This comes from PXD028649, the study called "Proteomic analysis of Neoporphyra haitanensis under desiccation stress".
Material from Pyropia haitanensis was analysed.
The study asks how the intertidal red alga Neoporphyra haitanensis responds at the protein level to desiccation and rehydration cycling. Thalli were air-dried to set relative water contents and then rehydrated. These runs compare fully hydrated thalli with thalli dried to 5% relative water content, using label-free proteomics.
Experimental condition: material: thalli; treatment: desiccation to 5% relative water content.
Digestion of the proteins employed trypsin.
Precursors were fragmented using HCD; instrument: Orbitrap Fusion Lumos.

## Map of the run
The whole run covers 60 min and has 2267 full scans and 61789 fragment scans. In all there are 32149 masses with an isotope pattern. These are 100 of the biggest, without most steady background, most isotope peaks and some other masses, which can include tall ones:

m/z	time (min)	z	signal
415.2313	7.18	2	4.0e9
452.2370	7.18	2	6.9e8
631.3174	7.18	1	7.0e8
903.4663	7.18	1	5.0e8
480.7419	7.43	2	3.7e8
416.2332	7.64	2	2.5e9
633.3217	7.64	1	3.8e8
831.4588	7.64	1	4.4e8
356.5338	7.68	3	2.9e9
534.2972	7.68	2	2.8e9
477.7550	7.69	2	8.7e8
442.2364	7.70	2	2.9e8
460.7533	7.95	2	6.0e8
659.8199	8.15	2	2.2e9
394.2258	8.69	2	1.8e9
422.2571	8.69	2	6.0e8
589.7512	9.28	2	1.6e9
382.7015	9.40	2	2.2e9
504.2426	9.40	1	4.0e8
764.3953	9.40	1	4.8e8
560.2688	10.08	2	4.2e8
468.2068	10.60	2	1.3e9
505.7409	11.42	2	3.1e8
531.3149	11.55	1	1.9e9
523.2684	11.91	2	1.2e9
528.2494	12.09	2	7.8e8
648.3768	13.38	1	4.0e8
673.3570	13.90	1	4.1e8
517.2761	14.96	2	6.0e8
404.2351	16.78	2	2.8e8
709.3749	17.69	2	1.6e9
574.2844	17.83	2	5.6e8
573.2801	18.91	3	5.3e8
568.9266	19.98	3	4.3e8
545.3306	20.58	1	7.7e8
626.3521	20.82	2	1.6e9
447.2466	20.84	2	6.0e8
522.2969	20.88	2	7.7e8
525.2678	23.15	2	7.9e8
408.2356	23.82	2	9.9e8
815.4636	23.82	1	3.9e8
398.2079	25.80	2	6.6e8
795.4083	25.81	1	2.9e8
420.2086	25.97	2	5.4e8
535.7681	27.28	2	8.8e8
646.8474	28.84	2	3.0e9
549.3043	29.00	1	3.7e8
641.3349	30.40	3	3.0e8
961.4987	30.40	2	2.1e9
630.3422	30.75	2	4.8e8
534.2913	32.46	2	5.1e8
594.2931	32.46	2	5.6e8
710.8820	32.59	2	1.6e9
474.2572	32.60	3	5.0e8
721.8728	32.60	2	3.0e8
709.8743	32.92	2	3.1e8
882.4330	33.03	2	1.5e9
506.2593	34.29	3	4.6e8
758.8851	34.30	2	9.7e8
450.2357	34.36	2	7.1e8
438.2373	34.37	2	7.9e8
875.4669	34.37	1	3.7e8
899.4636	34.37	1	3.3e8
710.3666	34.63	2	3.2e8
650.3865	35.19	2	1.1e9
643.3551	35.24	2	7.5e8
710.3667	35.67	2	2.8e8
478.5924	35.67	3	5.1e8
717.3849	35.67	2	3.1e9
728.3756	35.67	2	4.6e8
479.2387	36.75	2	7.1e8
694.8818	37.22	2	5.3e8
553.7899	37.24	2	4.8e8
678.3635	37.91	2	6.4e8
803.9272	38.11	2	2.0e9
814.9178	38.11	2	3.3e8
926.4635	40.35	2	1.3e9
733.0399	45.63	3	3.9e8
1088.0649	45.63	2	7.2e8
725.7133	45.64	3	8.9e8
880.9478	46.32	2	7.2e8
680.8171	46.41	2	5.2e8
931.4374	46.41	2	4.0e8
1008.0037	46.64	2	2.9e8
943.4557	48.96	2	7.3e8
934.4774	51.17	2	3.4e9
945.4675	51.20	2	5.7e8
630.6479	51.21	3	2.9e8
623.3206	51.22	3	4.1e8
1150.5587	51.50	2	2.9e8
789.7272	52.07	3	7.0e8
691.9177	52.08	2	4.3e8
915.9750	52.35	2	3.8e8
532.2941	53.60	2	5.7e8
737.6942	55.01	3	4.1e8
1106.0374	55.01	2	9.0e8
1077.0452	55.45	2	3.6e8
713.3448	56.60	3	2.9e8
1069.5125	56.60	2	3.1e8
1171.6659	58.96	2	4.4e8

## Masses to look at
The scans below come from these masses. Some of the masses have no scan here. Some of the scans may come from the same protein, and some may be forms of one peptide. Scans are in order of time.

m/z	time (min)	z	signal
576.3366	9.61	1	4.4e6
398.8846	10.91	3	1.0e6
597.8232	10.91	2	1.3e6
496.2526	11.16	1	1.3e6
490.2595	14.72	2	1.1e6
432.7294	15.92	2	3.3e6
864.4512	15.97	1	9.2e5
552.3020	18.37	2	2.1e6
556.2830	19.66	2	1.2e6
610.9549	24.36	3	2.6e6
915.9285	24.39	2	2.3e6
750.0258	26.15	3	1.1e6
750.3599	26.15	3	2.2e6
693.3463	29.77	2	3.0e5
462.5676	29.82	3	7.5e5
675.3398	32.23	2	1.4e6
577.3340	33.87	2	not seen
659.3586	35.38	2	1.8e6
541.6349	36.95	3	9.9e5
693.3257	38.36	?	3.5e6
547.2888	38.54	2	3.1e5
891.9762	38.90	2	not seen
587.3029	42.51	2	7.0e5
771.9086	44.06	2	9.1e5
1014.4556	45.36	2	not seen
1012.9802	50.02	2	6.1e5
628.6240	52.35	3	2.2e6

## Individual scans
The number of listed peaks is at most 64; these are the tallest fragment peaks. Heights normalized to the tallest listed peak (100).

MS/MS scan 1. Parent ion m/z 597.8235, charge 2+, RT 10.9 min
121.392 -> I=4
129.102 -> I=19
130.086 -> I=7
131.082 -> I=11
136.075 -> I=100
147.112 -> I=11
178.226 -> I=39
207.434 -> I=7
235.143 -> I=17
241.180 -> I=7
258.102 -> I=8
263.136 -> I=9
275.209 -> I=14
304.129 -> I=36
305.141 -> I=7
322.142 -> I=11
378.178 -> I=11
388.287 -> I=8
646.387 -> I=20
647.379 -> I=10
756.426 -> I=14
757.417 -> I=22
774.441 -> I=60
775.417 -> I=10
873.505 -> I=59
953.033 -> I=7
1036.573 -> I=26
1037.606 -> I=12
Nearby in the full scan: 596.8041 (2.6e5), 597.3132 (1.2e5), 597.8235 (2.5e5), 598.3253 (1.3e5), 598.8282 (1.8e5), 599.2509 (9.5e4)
Interpretation: GTYVQEEIKK
Match probability: 99%
Assignments: y1 147.11 | y2 275.21 | y3 388.29 | y5 646.39 | y6 774.44 | y7 873.51 | y8 1036.57 | b3 322.14 | y1-H2O 129.10 | y1-NH3 130.09 | y6-H2O 756.43 | y6-NH3 757.42 | b3-H2O 304.13 | a2 131.08 | imm(Y) 136.08

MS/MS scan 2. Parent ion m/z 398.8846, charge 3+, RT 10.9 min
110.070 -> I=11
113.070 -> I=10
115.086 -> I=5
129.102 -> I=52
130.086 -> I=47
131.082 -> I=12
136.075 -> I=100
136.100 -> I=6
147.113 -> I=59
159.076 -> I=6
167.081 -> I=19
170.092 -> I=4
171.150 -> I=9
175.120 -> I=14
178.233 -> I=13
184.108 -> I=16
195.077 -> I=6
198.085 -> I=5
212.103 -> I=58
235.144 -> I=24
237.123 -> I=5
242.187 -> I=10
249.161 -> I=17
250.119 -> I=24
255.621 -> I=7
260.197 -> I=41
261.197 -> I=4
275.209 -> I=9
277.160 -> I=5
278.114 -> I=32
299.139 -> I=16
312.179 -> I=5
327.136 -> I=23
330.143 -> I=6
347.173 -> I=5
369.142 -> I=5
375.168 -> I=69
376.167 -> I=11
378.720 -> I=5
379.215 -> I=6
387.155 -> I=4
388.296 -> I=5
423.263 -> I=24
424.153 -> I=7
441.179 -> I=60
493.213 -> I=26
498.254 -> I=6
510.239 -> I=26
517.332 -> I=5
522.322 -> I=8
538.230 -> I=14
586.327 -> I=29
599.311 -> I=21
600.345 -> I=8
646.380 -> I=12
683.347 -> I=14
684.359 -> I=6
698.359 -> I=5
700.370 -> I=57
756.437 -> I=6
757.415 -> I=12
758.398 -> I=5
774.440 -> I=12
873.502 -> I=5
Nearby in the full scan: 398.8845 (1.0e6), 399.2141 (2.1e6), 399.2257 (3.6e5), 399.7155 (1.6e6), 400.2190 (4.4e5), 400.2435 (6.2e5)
Same neutral mass as scan 1, in a different charge state and at about the same time. The peaks in common include that scan's y1, y2, y3, y5, y6 and y7.
Interpretation: GTYVQEEIKK
Match probability: 99%
Assignments: y1 147.11 | y2 275.21 | y3 388.30 | y4 517.33 | y5 646.38 | y6 774.44 | y7 873.50 | b2 159.08 | y1-H2O 129.10 | y1-NH3 130.09 | y6-H2O 756.44 | y6-NH3 757.42 | y6-H2O²⁺ 378.72 | y6-NH3²⁺ 379.22 | a2 131.08 | imm(Y) 136.08

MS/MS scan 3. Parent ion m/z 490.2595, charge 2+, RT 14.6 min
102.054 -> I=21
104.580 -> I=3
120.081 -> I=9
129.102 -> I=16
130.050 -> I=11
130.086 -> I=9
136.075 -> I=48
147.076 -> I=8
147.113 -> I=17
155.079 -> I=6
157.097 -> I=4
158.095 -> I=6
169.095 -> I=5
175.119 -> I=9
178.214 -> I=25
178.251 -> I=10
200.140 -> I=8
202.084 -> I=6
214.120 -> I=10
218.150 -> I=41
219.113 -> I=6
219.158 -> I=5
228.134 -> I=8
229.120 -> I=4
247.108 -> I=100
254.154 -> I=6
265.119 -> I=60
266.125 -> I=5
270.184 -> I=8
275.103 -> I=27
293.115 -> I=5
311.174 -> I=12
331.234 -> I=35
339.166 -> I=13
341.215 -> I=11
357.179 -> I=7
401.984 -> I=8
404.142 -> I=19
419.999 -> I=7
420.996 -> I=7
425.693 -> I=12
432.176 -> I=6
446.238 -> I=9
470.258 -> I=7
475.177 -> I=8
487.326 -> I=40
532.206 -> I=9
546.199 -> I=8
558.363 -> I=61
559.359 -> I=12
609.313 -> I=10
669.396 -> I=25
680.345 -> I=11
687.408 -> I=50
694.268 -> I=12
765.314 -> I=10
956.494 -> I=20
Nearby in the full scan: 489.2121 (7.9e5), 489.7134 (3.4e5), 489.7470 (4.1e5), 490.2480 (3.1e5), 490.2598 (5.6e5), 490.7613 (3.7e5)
Interpretation: EYEAGVIAK
Match probability: 99%
Assignments: y1 147.11 | y2 218.15 | y3 331.23 | y5 487.33 | y6 558.36 | y7 687.41 | b2 293.12 | y1-H2O 129.10 | y1-NH3 130.09 | y2-H2O 200.14 | y7-H2O 669.40 | b2-H2O 275.10 | b3-H2O 404.14 | b4-H2O 475.18 | b5-H2O 532.21 | a1 102.05 | a2 265.12 | int(GV) 157.10 | int(AGV) 228.13 | int(GVI) 270.18 | int(EAGV) 357.18 | imm(Y) 136.08

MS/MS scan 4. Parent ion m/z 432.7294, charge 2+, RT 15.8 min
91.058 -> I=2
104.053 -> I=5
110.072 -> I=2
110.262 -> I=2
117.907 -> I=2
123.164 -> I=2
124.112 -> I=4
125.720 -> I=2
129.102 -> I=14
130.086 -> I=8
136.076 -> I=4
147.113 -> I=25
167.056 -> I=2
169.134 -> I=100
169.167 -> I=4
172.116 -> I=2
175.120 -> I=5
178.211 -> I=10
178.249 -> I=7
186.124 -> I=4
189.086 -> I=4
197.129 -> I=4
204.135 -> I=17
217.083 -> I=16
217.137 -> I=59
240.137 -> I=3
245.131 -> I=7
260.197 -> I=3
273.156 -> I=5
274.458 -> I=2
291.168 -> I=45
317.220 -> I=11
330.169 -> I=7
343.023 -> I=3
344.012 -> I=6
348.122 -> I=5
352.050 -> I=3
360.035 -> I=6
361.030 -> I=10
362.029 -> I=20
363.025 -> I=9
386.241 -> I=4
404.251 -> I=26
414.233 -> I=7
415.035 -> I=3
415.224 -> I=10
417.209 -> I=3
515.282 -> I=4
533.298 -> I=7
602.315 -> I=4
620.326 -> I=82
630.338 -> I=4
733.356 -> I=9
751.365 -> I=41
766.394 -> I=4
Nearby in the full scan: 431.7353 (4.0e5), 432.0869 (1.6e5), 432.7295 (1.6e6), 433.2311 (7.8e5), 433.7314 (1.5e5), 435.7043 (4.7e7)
Interpretation: LMSELSGK
Match probability: 99%
Assignments: y1 147.11 | y2 204.14 | y3 291.17 | y4 404.25 | y5 533.30 | y6 620.33 | y7 751.37 | b2 245.13 | y1-H2O 129.10 | y1-NH3 130.09 | y2-H2O 186.12 | y3-H2O 273.16 | y4-H2O 386.24 | y5-H2O 515.28 | y6-H2O 602.32 | y7-H2O 733.36 | a2 217.14 | int(SE-CO) 189.09 | int(SE) 217.08 | int(SEL) 330.17 | int(MSE) 348.12 | imm(M) 104.05

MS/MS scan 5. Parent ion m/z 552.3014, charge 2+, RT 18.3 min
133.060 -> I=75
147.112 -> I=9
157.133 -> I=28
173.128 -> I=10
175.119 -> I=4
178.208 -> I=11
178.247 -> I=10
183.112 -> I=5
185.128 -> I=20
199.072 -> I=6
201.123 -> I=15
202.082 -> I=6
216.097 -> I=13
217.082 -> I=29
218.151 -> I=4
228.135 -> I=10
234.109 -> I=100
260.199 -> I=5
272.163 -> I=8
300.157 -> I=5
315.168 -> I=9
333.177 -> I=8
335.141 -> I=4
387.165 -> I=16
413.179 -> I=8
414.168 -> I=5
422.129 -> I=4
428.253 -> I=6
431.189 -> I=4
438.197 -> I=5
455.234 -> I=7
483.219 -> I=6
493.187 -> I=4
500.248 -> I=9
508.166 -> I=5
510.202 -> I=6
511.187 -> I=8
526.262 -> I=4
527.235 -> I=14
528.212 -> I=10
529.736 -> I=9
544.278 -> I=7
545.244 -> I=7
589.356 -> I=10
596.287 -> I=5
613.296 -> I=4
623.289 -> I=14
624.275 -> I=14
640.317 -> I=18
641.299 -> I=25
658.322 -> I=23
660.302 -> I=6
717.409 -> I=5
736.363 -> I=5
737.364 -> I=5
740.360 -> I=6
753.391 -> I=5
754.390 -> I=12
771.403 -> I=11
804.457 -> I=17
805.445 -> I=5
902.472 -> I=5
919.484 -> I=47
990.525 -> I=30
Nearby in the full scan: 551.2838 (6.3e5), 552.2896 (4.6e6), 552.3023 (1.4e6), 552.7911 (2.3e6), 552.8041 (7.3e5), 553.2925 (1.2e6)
Interpretation: unassigned

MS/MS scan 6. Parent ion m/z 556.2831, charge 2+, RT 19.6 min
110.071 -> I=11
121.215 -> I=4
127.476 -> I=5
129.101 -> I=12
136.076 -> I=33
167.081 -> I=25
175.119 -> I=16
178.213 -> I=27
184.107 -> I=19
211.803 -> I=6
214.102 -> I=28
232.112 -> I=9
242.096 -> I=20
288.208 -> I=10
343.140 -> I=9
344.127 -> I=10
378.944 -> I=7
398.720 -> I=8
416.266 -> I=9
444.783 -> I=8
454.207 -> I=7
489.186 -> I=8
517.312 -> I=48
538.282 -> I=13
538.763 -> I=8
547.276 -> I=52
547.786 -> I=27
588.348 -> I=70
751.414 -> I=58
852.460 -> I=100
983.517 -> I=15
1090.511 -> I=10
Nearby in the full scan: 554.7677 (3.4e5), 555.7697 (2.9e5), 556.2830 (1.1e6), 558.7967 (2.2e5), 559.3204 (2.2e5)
Interpretation: QMTYATQLR
Match probability: 99%
Assignments: y1 175.12 | y2 288.21 | y3 416.27 | y4 517.31 | y5 588.35 | y6 751.41 | y7 852.46 | y8 983.52 | b2-H2O 242.10 | b3-H2O 343.14 | b3-NH3 344.13 | a2 232.11 | precursor-H2O²⁺ 547.28 | imm(Y) 136.08

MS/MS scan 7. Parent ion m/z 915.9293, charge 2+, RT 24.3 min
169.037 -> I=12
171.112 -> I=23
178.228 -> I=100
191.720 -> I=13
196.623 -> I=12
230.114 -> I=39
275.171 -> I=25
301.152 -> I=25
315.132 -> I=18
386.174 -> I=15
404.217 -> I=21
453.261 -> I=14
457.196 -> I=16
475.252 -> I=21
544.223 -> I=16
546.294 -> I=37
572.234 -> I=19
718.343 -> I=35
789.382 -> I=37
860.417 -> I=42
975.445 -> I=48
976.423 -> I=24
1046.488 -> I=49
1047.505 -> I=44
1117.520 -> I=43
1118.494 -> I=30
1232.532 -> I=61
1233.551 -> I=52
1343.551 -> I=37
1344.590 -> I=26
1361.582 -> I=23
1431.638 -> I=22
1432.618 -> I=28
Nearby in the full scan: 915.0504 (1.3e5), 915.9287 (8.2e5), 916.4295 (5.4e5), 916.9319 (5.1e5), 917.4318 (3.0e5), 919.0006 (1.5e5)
Interpretation: AVTGAAQDAADAAGDAAEGAK
Match probability: 99%
Assignments: y3 275.17 | y4 404.22 | y5 475.25 | y6 546.29 | y8 718.34 | y9 789.38 | y10 860.42 | y11 975.45 | y12 1046.49 | y13 1117.52 | y14 1232.53 | y16 1431.64 | b2 171.11 | y15-NH3 1343.55 | int(TGA) 230.11 | int(TGAA) 301.15 | int(AQD) 315.13

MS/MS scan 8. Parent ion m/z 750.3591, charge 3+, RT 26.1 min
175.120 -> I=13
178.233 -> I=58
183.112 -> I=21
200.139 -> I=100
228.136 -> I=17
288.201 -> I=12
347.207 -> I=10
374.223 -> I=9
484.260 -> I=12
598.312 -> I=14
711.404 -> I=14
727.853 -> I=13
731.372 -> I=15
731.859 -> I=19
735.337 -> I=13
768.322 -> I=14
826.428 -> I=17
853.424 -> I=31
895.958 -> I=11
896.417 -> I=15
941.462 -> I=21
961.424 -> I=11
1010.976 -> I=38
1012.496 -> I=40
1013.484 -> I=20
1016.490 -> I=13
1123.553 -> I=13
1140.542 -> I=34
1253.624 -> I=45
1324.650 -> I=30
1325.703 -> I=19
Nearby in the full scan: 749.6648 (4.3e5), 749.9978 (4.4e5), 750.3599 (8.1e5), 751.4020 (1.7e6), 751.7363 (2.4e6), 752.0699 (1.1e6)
Interpretation: NLTEEEAHALQADDLNHATR isolated at M+1
Match probability: 99%
Assignments: y1 175.12 | y3 347.21 | y4 484.26 | y5 598.31 | y6 711.40 | y7 826.43 | y8 941.46 | y9 1012.50 | y10 1140.54 | y11 1253.62 | y12 1324.65 | y13²⁺ 731.37 | y18²⁺ 1010.98 | b2 228.14 | a2 200.14

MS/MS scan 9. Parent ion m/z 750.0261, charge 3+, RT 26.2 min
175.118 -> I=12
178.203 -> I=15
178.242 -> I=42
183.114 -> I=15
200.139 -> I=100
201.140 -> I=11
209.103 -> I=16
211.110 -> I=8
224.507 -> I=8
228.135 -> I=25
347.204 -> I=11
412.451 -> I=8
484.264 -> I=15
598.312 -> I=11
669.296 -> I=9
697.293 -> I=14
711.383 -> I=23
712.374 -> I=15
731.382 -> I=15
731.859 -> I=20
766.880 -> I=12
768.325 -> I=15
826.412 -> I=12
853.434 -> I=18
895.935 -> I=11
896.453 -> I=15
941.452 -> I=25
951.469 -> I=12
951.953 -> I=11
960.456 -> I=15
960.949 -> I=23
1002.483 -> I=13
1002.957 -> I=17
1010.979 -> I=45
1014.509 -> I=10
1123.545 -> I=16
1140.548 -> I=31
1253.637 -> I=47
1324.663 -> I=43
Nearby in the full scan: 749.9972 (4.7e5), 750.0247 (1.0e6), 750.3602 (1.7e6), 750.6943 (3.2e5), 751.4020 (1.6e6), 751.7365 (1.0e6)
Interpretation: NLTEEEAHALQADDLNHATR
Match probability: 99%
Assignments: y1 175.12 | y3 347.20 | y4 484.26 | y5 598.31 | y6 711.38 | y7 826.41 | y8 941.45 | y10 1140.55 | y11 1253.64 | y12 1324.66 | y14²⁺ 766.88 | y16²⁺ 895.94 | y17²⁺ 960.46 | y18²⁺ 1010.98 | b2 228.14 | b2-NH3 211.11 | a2 200.14 | int(AH) 209.10 | a2 13C 201.14 | y17²⁺ 13C 960.95

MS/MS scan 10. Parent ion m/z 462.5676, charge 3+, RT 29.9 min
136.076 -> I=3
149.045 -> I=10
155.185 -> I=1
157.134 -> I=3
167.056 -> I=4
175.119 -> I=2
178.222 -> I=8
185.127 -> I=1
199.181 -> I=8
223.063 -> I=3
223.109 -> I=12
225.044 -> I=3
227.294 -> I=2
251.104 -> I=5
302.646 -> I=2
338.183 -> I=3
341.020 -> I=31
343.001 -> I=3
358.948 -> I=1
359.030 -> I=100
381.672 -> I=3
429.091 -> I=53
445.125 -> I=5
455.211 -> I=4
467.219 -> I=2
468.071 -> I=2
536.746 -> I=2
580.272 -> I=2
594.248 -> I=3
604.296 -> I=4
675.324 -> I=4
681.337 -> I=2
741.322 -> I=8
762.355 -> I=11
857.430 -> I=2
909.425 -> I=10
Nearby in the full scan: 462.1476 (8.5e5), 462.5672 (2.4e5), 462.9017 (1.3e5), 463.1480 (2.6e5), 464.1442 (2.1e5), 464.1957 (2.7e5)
Interpretation: LISYFSAHEYR
Match probability: 99%
Assignments: y1 175.12 | y2 338.18 | y3 467.22 | y4 604.30 | y4²⁺ 302.65 | y5 675.32 | y6 762.36 | y6²⁺ 381.67 | y7 909.43 | y7²⁺ 455.21 | y8²⁺ 536.75 | y9²⁺ 580.27 | a2 199.18 | imm(Y) 136.08

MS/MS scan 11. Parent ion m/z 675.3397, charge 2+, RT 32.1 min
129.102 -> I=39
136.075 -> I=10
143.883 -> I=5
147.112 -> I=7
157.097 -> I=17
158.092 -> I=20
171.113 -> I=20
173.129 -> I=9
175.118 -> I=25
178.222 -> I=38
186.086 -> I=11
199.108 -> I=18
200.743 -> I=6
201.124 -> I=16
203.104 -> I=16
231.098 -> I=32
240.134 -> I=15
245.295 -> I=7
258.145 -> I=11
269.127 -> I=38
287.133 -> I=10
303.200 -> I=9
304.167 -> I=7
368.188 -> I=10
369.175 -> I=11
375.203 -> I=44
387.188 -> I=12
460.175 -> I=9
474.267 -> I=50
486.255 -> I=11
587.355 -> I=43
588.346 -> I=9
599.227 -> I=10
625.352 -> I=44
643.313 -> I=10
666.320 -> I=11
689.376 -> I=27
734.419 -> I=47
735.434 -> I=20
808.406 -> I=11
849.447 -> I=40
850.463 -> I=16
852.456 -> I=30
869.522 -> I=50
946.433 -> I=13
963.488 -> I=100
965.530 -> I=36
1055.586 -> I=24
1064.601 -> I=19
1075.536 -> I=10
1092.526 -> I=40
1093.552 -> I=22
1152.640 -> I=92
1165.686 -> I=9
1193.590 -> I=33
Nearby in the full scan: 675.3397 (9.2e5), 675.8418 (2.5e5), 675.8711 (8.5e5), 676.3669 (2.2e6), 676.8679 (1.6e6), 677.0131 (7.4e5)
Interpretation: GVTENDFIVAER
Match probability: 99%
Assignments: y1 175.12 | y2 304.17 | y3 375.20 | y4 474.27 | y5 587.36 | y6 734.42 | y7 849.45 | y8 963.49 | y9 1092.53 | y10 1193.59 | b2 157.10 | b3 258.15 | b4 387.19 | y1-NH3 158.09 | y2-NH3 287.13 | b3-H2O 240.13 | b4-H2O 369.18 | b6-NH3 599.23 | a2 129.10 | int(VA) 171.11 | int(VT-CO) 173.13 | int(VT) 201.12 | int(TE-CO) 203.10 | int(TE) 231.10

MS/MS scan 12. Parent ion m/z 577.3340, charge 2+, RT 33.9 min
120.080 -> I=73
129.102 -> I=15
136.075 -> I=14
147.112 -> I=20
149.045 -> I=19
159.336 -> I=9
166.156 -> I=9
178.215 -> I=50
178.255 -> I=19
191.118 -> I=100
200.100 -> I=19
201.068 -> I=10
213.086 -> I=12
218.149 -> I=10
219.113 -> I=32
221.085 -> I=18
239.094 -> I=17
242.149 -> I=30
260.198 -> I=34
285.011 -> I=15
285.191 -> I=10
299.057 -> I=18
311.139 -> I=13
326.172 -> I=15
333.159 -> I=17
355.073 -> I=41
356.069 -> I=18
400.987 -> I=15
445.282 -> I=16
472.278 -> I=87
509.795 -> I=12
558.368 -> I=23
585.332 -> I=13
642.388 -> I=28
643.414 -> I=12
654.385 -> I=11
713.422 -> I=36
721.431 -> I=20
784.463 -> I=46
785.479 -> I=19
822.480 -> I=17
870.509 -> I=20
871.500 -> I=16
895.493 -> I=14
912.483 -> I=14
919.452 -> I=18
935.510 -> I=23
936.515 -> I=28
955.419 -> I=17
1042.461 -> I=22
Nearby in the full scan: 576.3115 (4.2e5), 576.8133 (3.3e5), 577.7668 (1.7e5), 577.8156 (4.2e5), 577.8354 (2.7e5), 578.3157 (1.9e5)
Interpretation: AGLQAAGIPDIK
Match probability: 99%
Assignments: y1 147.11 | y2 260.20 | y4 472.28 | y6 642.39 | y7 713.42 | y8 784.46 | b3 242.15 | y1-H2O 129.10 | y9-NH3 895.49 | int(IPD) 326.17

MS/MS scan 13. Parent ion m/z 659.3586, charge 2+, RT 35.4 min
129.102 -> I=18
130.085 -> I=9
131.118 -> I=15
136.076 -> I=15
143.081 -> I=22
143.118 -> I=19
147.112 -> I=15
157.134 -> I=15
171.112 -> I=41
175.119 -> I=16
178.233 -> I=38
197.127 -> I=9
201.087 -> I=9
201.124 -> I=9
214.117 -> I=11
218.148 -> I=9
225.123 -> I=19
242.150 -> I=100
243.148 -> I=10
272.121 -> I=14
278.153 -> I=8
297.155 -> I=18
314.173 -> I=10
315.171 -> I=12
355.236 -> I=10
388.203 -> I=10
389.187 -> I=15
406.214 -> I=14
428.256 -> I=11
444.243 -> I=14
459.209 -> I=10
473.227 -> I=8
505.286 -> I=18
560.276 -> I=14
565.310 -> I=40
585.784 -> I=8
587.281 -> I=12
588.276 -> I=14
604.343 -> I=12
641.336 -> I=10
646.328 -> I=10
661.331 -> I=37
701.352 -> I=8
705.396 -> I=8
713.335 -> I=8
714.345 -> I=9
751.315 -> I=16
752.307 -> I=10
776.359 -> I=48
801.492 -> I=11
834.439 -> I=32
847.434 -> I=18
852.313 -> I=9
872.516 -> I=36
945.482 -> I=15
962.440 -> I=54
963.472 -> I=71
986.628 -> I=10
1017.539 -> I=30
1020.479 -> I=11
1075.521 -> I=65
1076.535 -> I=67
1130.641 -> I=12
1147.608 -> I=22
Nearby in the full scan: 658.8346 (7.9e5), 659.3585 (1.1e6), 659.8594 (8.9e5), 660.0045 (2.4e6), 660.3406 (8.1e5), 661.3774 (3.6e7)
Interpretation: VAALEETVVQMK
Match probability: 99%
Assignments: y1 147.11 | y2 278.15 | y3 406.21 | y4 505.29 | y5 604.34 | y6 705.40 | y7 834.44 | y8 963.47 | y10 1147.61 | b2 171.11 | b3 242.15 | b4 355.24 | y1-H2O 129.10 | y1-NH3 130.09 | y3-H2O 388.20 | y3-NH3 389.19 | y8-H2O 945.48 | y10-H2O²⁺ 565.31 | a2 143.12 | int(ALE) 314.17 | int(EETV) 459.21 | int(LEET) 473.23

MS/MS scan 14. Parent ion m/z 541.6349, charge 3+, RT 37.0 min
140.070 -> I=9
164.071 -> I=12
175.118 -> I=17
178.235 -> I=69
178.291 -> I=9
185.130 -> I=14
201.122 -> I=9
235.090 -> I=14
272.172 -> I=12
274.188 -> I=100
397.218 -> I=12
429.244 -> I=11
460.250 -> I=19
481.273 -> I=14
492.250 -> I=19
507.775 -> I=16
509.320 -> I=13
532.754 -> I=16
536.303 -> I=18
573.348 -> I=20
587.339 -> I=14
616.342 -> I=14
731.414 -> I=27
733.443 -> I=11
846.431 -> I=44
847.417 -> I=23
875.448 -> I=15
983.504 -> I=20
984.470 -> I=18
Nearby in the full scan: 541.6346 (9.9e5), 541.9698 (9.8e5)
Interpretation: QTALLLHDSALADVR
Match probability: 90%
Assignments: y1 175.12 | y2 274.19 | y4 460.25 | y7 731.41 | y8 846.43 | y9 983.50 | y9²⁺ 492.25 | b8-NH3 875.45 | int(AL) 185.13

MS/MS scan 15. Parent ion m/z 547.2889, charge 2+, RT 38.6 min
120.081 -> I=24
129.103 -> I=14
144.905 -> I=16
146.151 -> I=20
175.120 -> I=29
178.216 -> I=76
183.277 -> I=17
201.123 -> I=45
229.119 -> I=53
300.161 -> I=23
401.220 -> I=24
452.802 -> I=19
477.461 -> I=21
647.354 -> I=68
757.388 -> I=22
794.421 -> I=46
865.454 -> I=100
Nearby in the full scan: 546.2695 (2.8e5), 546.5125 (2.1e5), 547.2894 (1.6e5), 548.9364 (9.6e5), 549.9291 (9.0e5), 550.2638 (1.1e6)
Interpretation: VEAFFVPER
Match probability: 99%
Assignments: y1 175.12 | y3 401.22 | y5 647.35 | y6 794.42 | y7 865.45 | b2 229.12 | b3 300.16 | a2 201.12 | imm(F) 120.08

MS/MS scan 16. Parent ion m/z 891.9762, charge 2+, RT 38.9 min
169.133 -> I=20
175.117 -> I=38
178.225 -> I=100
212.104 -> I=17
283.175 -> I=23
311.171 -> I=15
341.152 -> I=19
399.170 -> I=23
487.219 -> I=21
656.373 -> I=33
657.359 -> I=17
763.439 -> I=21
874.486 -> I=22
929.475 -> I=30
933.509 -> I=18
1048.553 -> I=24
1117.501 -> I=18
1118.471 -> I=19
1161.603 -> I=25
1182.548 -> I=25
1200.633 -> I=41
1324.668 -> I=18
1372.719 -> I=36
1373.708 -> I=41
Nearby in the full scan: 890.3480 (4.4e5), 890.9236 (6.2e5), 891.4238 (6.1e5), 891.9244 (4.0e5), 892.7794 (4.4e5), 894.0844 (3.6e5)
Interpretation: GGPVVTAGTLSADAPAELR isolated at M+1
Match probability: 90%
Assignments: y1 175.12 | y6 656.37 | y9 929.48 | y12 1200.63 | y14 1372.72 | b3 212.10 | b4 311.17 | a4 283.18

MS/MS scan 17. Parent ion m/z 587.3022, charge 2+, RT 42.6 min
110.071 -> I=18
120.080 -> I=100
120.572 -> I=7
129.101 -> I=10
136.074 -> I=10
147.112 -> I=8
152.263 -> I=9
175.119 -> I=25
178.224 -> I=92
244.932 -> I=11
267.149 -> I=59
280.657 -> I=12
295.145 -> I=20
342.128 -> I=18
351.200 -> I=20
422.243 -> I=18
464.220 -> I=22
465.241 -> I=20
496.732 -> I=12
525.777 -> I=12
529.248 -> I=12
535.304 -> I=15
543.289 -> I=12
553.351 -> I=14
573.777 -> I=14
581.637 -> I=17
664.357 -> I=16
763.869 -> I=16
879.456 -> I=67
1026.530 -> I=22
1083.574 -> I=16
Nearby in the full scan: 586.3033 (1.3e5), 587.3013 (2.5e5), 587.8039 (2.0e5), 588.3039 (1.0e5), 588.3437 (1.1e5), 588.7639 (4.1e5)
Interpretation: FFSQELAFGK
Match probability: 99%
Assignments: y1 147.11 | y3 351.20 | y4 422.24 | y6 664.36 | y8 879.46 | y9 1026.53 | b2 295.15 | y1-H2O 129.10 | a2 267.15 | imm(F) 120.08

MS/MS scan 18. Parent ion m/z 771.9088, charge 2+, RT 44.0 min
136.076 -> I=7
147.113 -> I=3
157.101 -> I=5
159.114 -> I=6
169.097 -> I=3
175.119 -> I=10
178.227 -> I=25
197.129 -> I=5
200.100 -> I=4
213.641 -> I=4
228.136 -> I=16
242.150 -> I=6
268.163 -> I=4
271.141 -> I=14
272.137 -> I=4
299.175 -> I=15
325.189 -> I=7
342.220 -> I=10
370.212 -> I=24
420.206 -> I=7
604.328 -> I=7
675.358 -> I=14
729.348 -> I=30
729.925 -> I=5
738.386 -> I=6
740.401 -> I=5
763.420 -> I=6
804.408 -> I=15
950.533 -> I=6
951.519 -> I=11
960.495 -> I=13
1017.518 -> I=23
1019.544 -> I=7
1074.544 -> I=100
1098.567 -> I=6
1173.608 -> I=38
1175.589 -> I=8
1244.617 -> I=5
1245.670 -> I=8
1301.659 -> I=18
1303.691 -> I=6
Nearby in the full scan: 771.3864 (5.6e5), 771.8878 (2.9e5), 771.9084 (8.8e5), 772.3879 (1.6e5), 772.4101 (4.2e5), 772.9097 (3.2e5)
Interpretation: AAVGAVGGGVEAALGMGR
Match probability: 99%
Assignments: y1 175.12 | y4 420.21 | y6 604.33 | y7 675.36 | y8 804.41 | y10 960.50 | y11 1017.52 | y12 1074.54 | y13 1173.61 | y15 1301.66 | b3 242.15 | b4 299.18 | b5 370.21 | int(AVG) 228.14 | int(VGGG) 271.14

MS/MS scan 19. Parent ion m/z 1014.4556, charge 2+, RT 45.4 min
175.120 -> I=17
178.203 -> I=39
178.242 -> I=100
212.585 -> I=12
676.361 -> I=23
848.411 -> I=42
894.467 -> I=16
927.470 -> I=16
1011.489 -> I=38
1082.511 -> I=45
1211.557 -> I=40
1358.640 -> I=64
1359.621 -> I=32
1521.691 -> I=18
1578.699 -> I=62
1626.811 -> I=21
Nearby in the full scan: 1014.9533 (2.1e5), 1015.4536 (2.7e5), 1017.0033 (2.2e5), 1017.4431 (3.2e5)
Interpretation: GTGAYGYFQ[Deamidated]AYGDESALTR
Match probability: 99%
Assignments: y1 175.12 | y6 676.36 | y8 848.41 | y9 1011.49 | y10 1082.51 | y11 1211.56 | y12 1358.64 | y13 1521.69 | y14 1578.70

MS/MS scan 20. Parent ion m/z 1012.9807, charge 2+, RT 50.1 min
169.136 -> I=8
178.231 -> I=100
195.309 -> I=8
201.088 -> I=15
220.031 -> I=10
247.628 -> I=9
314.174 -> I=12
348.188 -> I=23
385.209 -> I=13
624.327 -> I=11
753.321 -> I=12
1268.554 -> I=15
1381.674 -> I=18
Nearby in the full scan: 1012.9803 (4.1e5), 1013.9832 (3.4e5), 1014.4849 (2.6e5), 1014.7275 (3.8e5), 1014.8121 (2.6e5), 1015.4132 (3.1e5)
Interpretation: EALAMQIEQEEEYISNK
Match probability: 90%
Assignments: y3 348.19 | y5 624.33 | y10 1268.55 | y11 1381.67 | b2 201.09 | b3 314.17 | b4 385.21

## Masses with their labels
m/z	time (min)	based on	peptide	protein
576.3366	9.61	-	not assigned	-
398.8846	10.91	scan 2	GTYVQEEIKK	Uncharacterized protein (A0ACC3BU93)
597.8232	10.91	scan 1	GTYVQEEIKK	Uncharacterized protein (A0ACC3BU93)
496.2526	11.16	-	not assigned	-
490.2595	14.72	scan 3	EYEAGVIAK	Uncharacterized protein (A0ACC3CFS3)
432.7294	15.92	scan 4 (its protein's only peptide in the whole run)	LMSELSGK	Uncharacterized protein (A0ACC3C5N4) (rests on one peptide)
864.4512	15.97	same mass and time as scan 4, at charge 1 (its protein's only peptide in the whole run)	LMSELSGK	Uncharacterized protein (A0ACC3C5N4) (rests on one peptide)
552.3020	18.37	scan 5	not assigned	-
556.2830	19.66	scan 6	QMTYATQLR	Uncharacterized protein (A0ACC3CFS3)
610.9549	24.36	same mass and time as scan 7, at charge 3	AVTGAAQDAADAAGDAAEGAK	Uncharacterized protein (A0ACC3BLM8)
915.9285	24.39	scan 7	AVTGAAQDAADAAGDAAEGAK	Uncharacterized protein (A0ACC3BLM8)
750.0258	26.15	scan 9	NLTEEEAHALQADDLNHATR	Uncharacterized protein (A0ACC3BU93)
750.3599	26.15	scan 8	NLTEEEAHALQADDLNHATR isolated at M+1	Uncharacterized protein (A0ACC3BU93)
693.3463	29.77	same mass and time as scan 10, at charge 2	LISYFSAHEYR	Uncharacterized protein (A0ACC3BU93)
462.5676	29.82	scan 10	LISYFSAHEYR	Uncharacterized protein (A0ACC3BU93)
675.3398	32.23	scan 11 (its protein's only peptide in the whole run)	GVTENDFIVAER	Uncharacterized protein (A0ACC3CDL6) (rests on one peptide)
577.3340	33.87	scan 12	AGLQAAGIPDIK	Uncharacterized protein (A0ACC3CFS3)
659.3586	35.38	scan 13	VAALEETVVQMK	Uncharacterized protein (A0ACC3C1Z3)
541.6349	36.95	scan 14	QTALLLHDSALADVR	Uncharacterized protein (A0ACC3C839)
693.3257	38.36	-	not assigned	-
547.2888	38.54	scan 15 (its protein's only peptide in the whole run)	VEAFFVPER	Uncharacterized protein (A0ACC3BJ08) (rests on one peptide)
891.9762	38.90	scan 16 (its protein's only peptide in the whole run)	GGPVVTAGTLSADAPAELR isolated at M+1	Uncharacterized protein (A0ACC3BPE3) (rests on one peptide)
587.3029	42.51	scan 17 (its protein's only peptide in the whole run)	FFSQELAFGK	Uncharacterized protein (A0ACC3BYG9) (rests on one peptide)
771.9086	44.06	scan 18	AAVGAVGGGVEAALGMGR	Uncharacterized protein (A0ACC3C839)
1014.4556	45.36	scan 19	GTGAYGYFQ[Deamidated]AYGDESALTR	Uncharacterized protein (A0ACC3BU93)
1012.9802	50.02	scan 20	EALAMQIEQEEEYISNK	Uncharacterized protein (A0ACC3C1Z3)
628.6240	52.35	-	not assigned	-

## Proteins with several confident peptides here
- Scans 1, 2, 8, 9, 10 and 19: 4 peptides of Uncharacterized protein (I4F81_003722, A0ACC3BU93, Pyropia yezoensis). These scans cover residues 171-189, 338-357, 450-460 and 525-534 of its 611 residues.
- Scans 3, 6 and 12: 3 peptides of Uncharacterized protein (I4F81_011262, A0ACC3CFS3, Pyropia yezoensis). These scans cover residues 112-123 and 152-169 of its 191 residues.
- Scans 13 and 20: 2 peptides of Uncharacterized protein (I4F81_006752, A0ACC3C1Z3, Pyropia yezoensis). These scans cover residues 34-45 and 78-94 of its 237 residues.
- Scans 14 and 18: 2 peptides of Uncharacterized protein (I4F81_008920, A0ACC3C839, Pyropia yezoensis). These scans cover residues 176-190 and 359-376 of its 432 residues.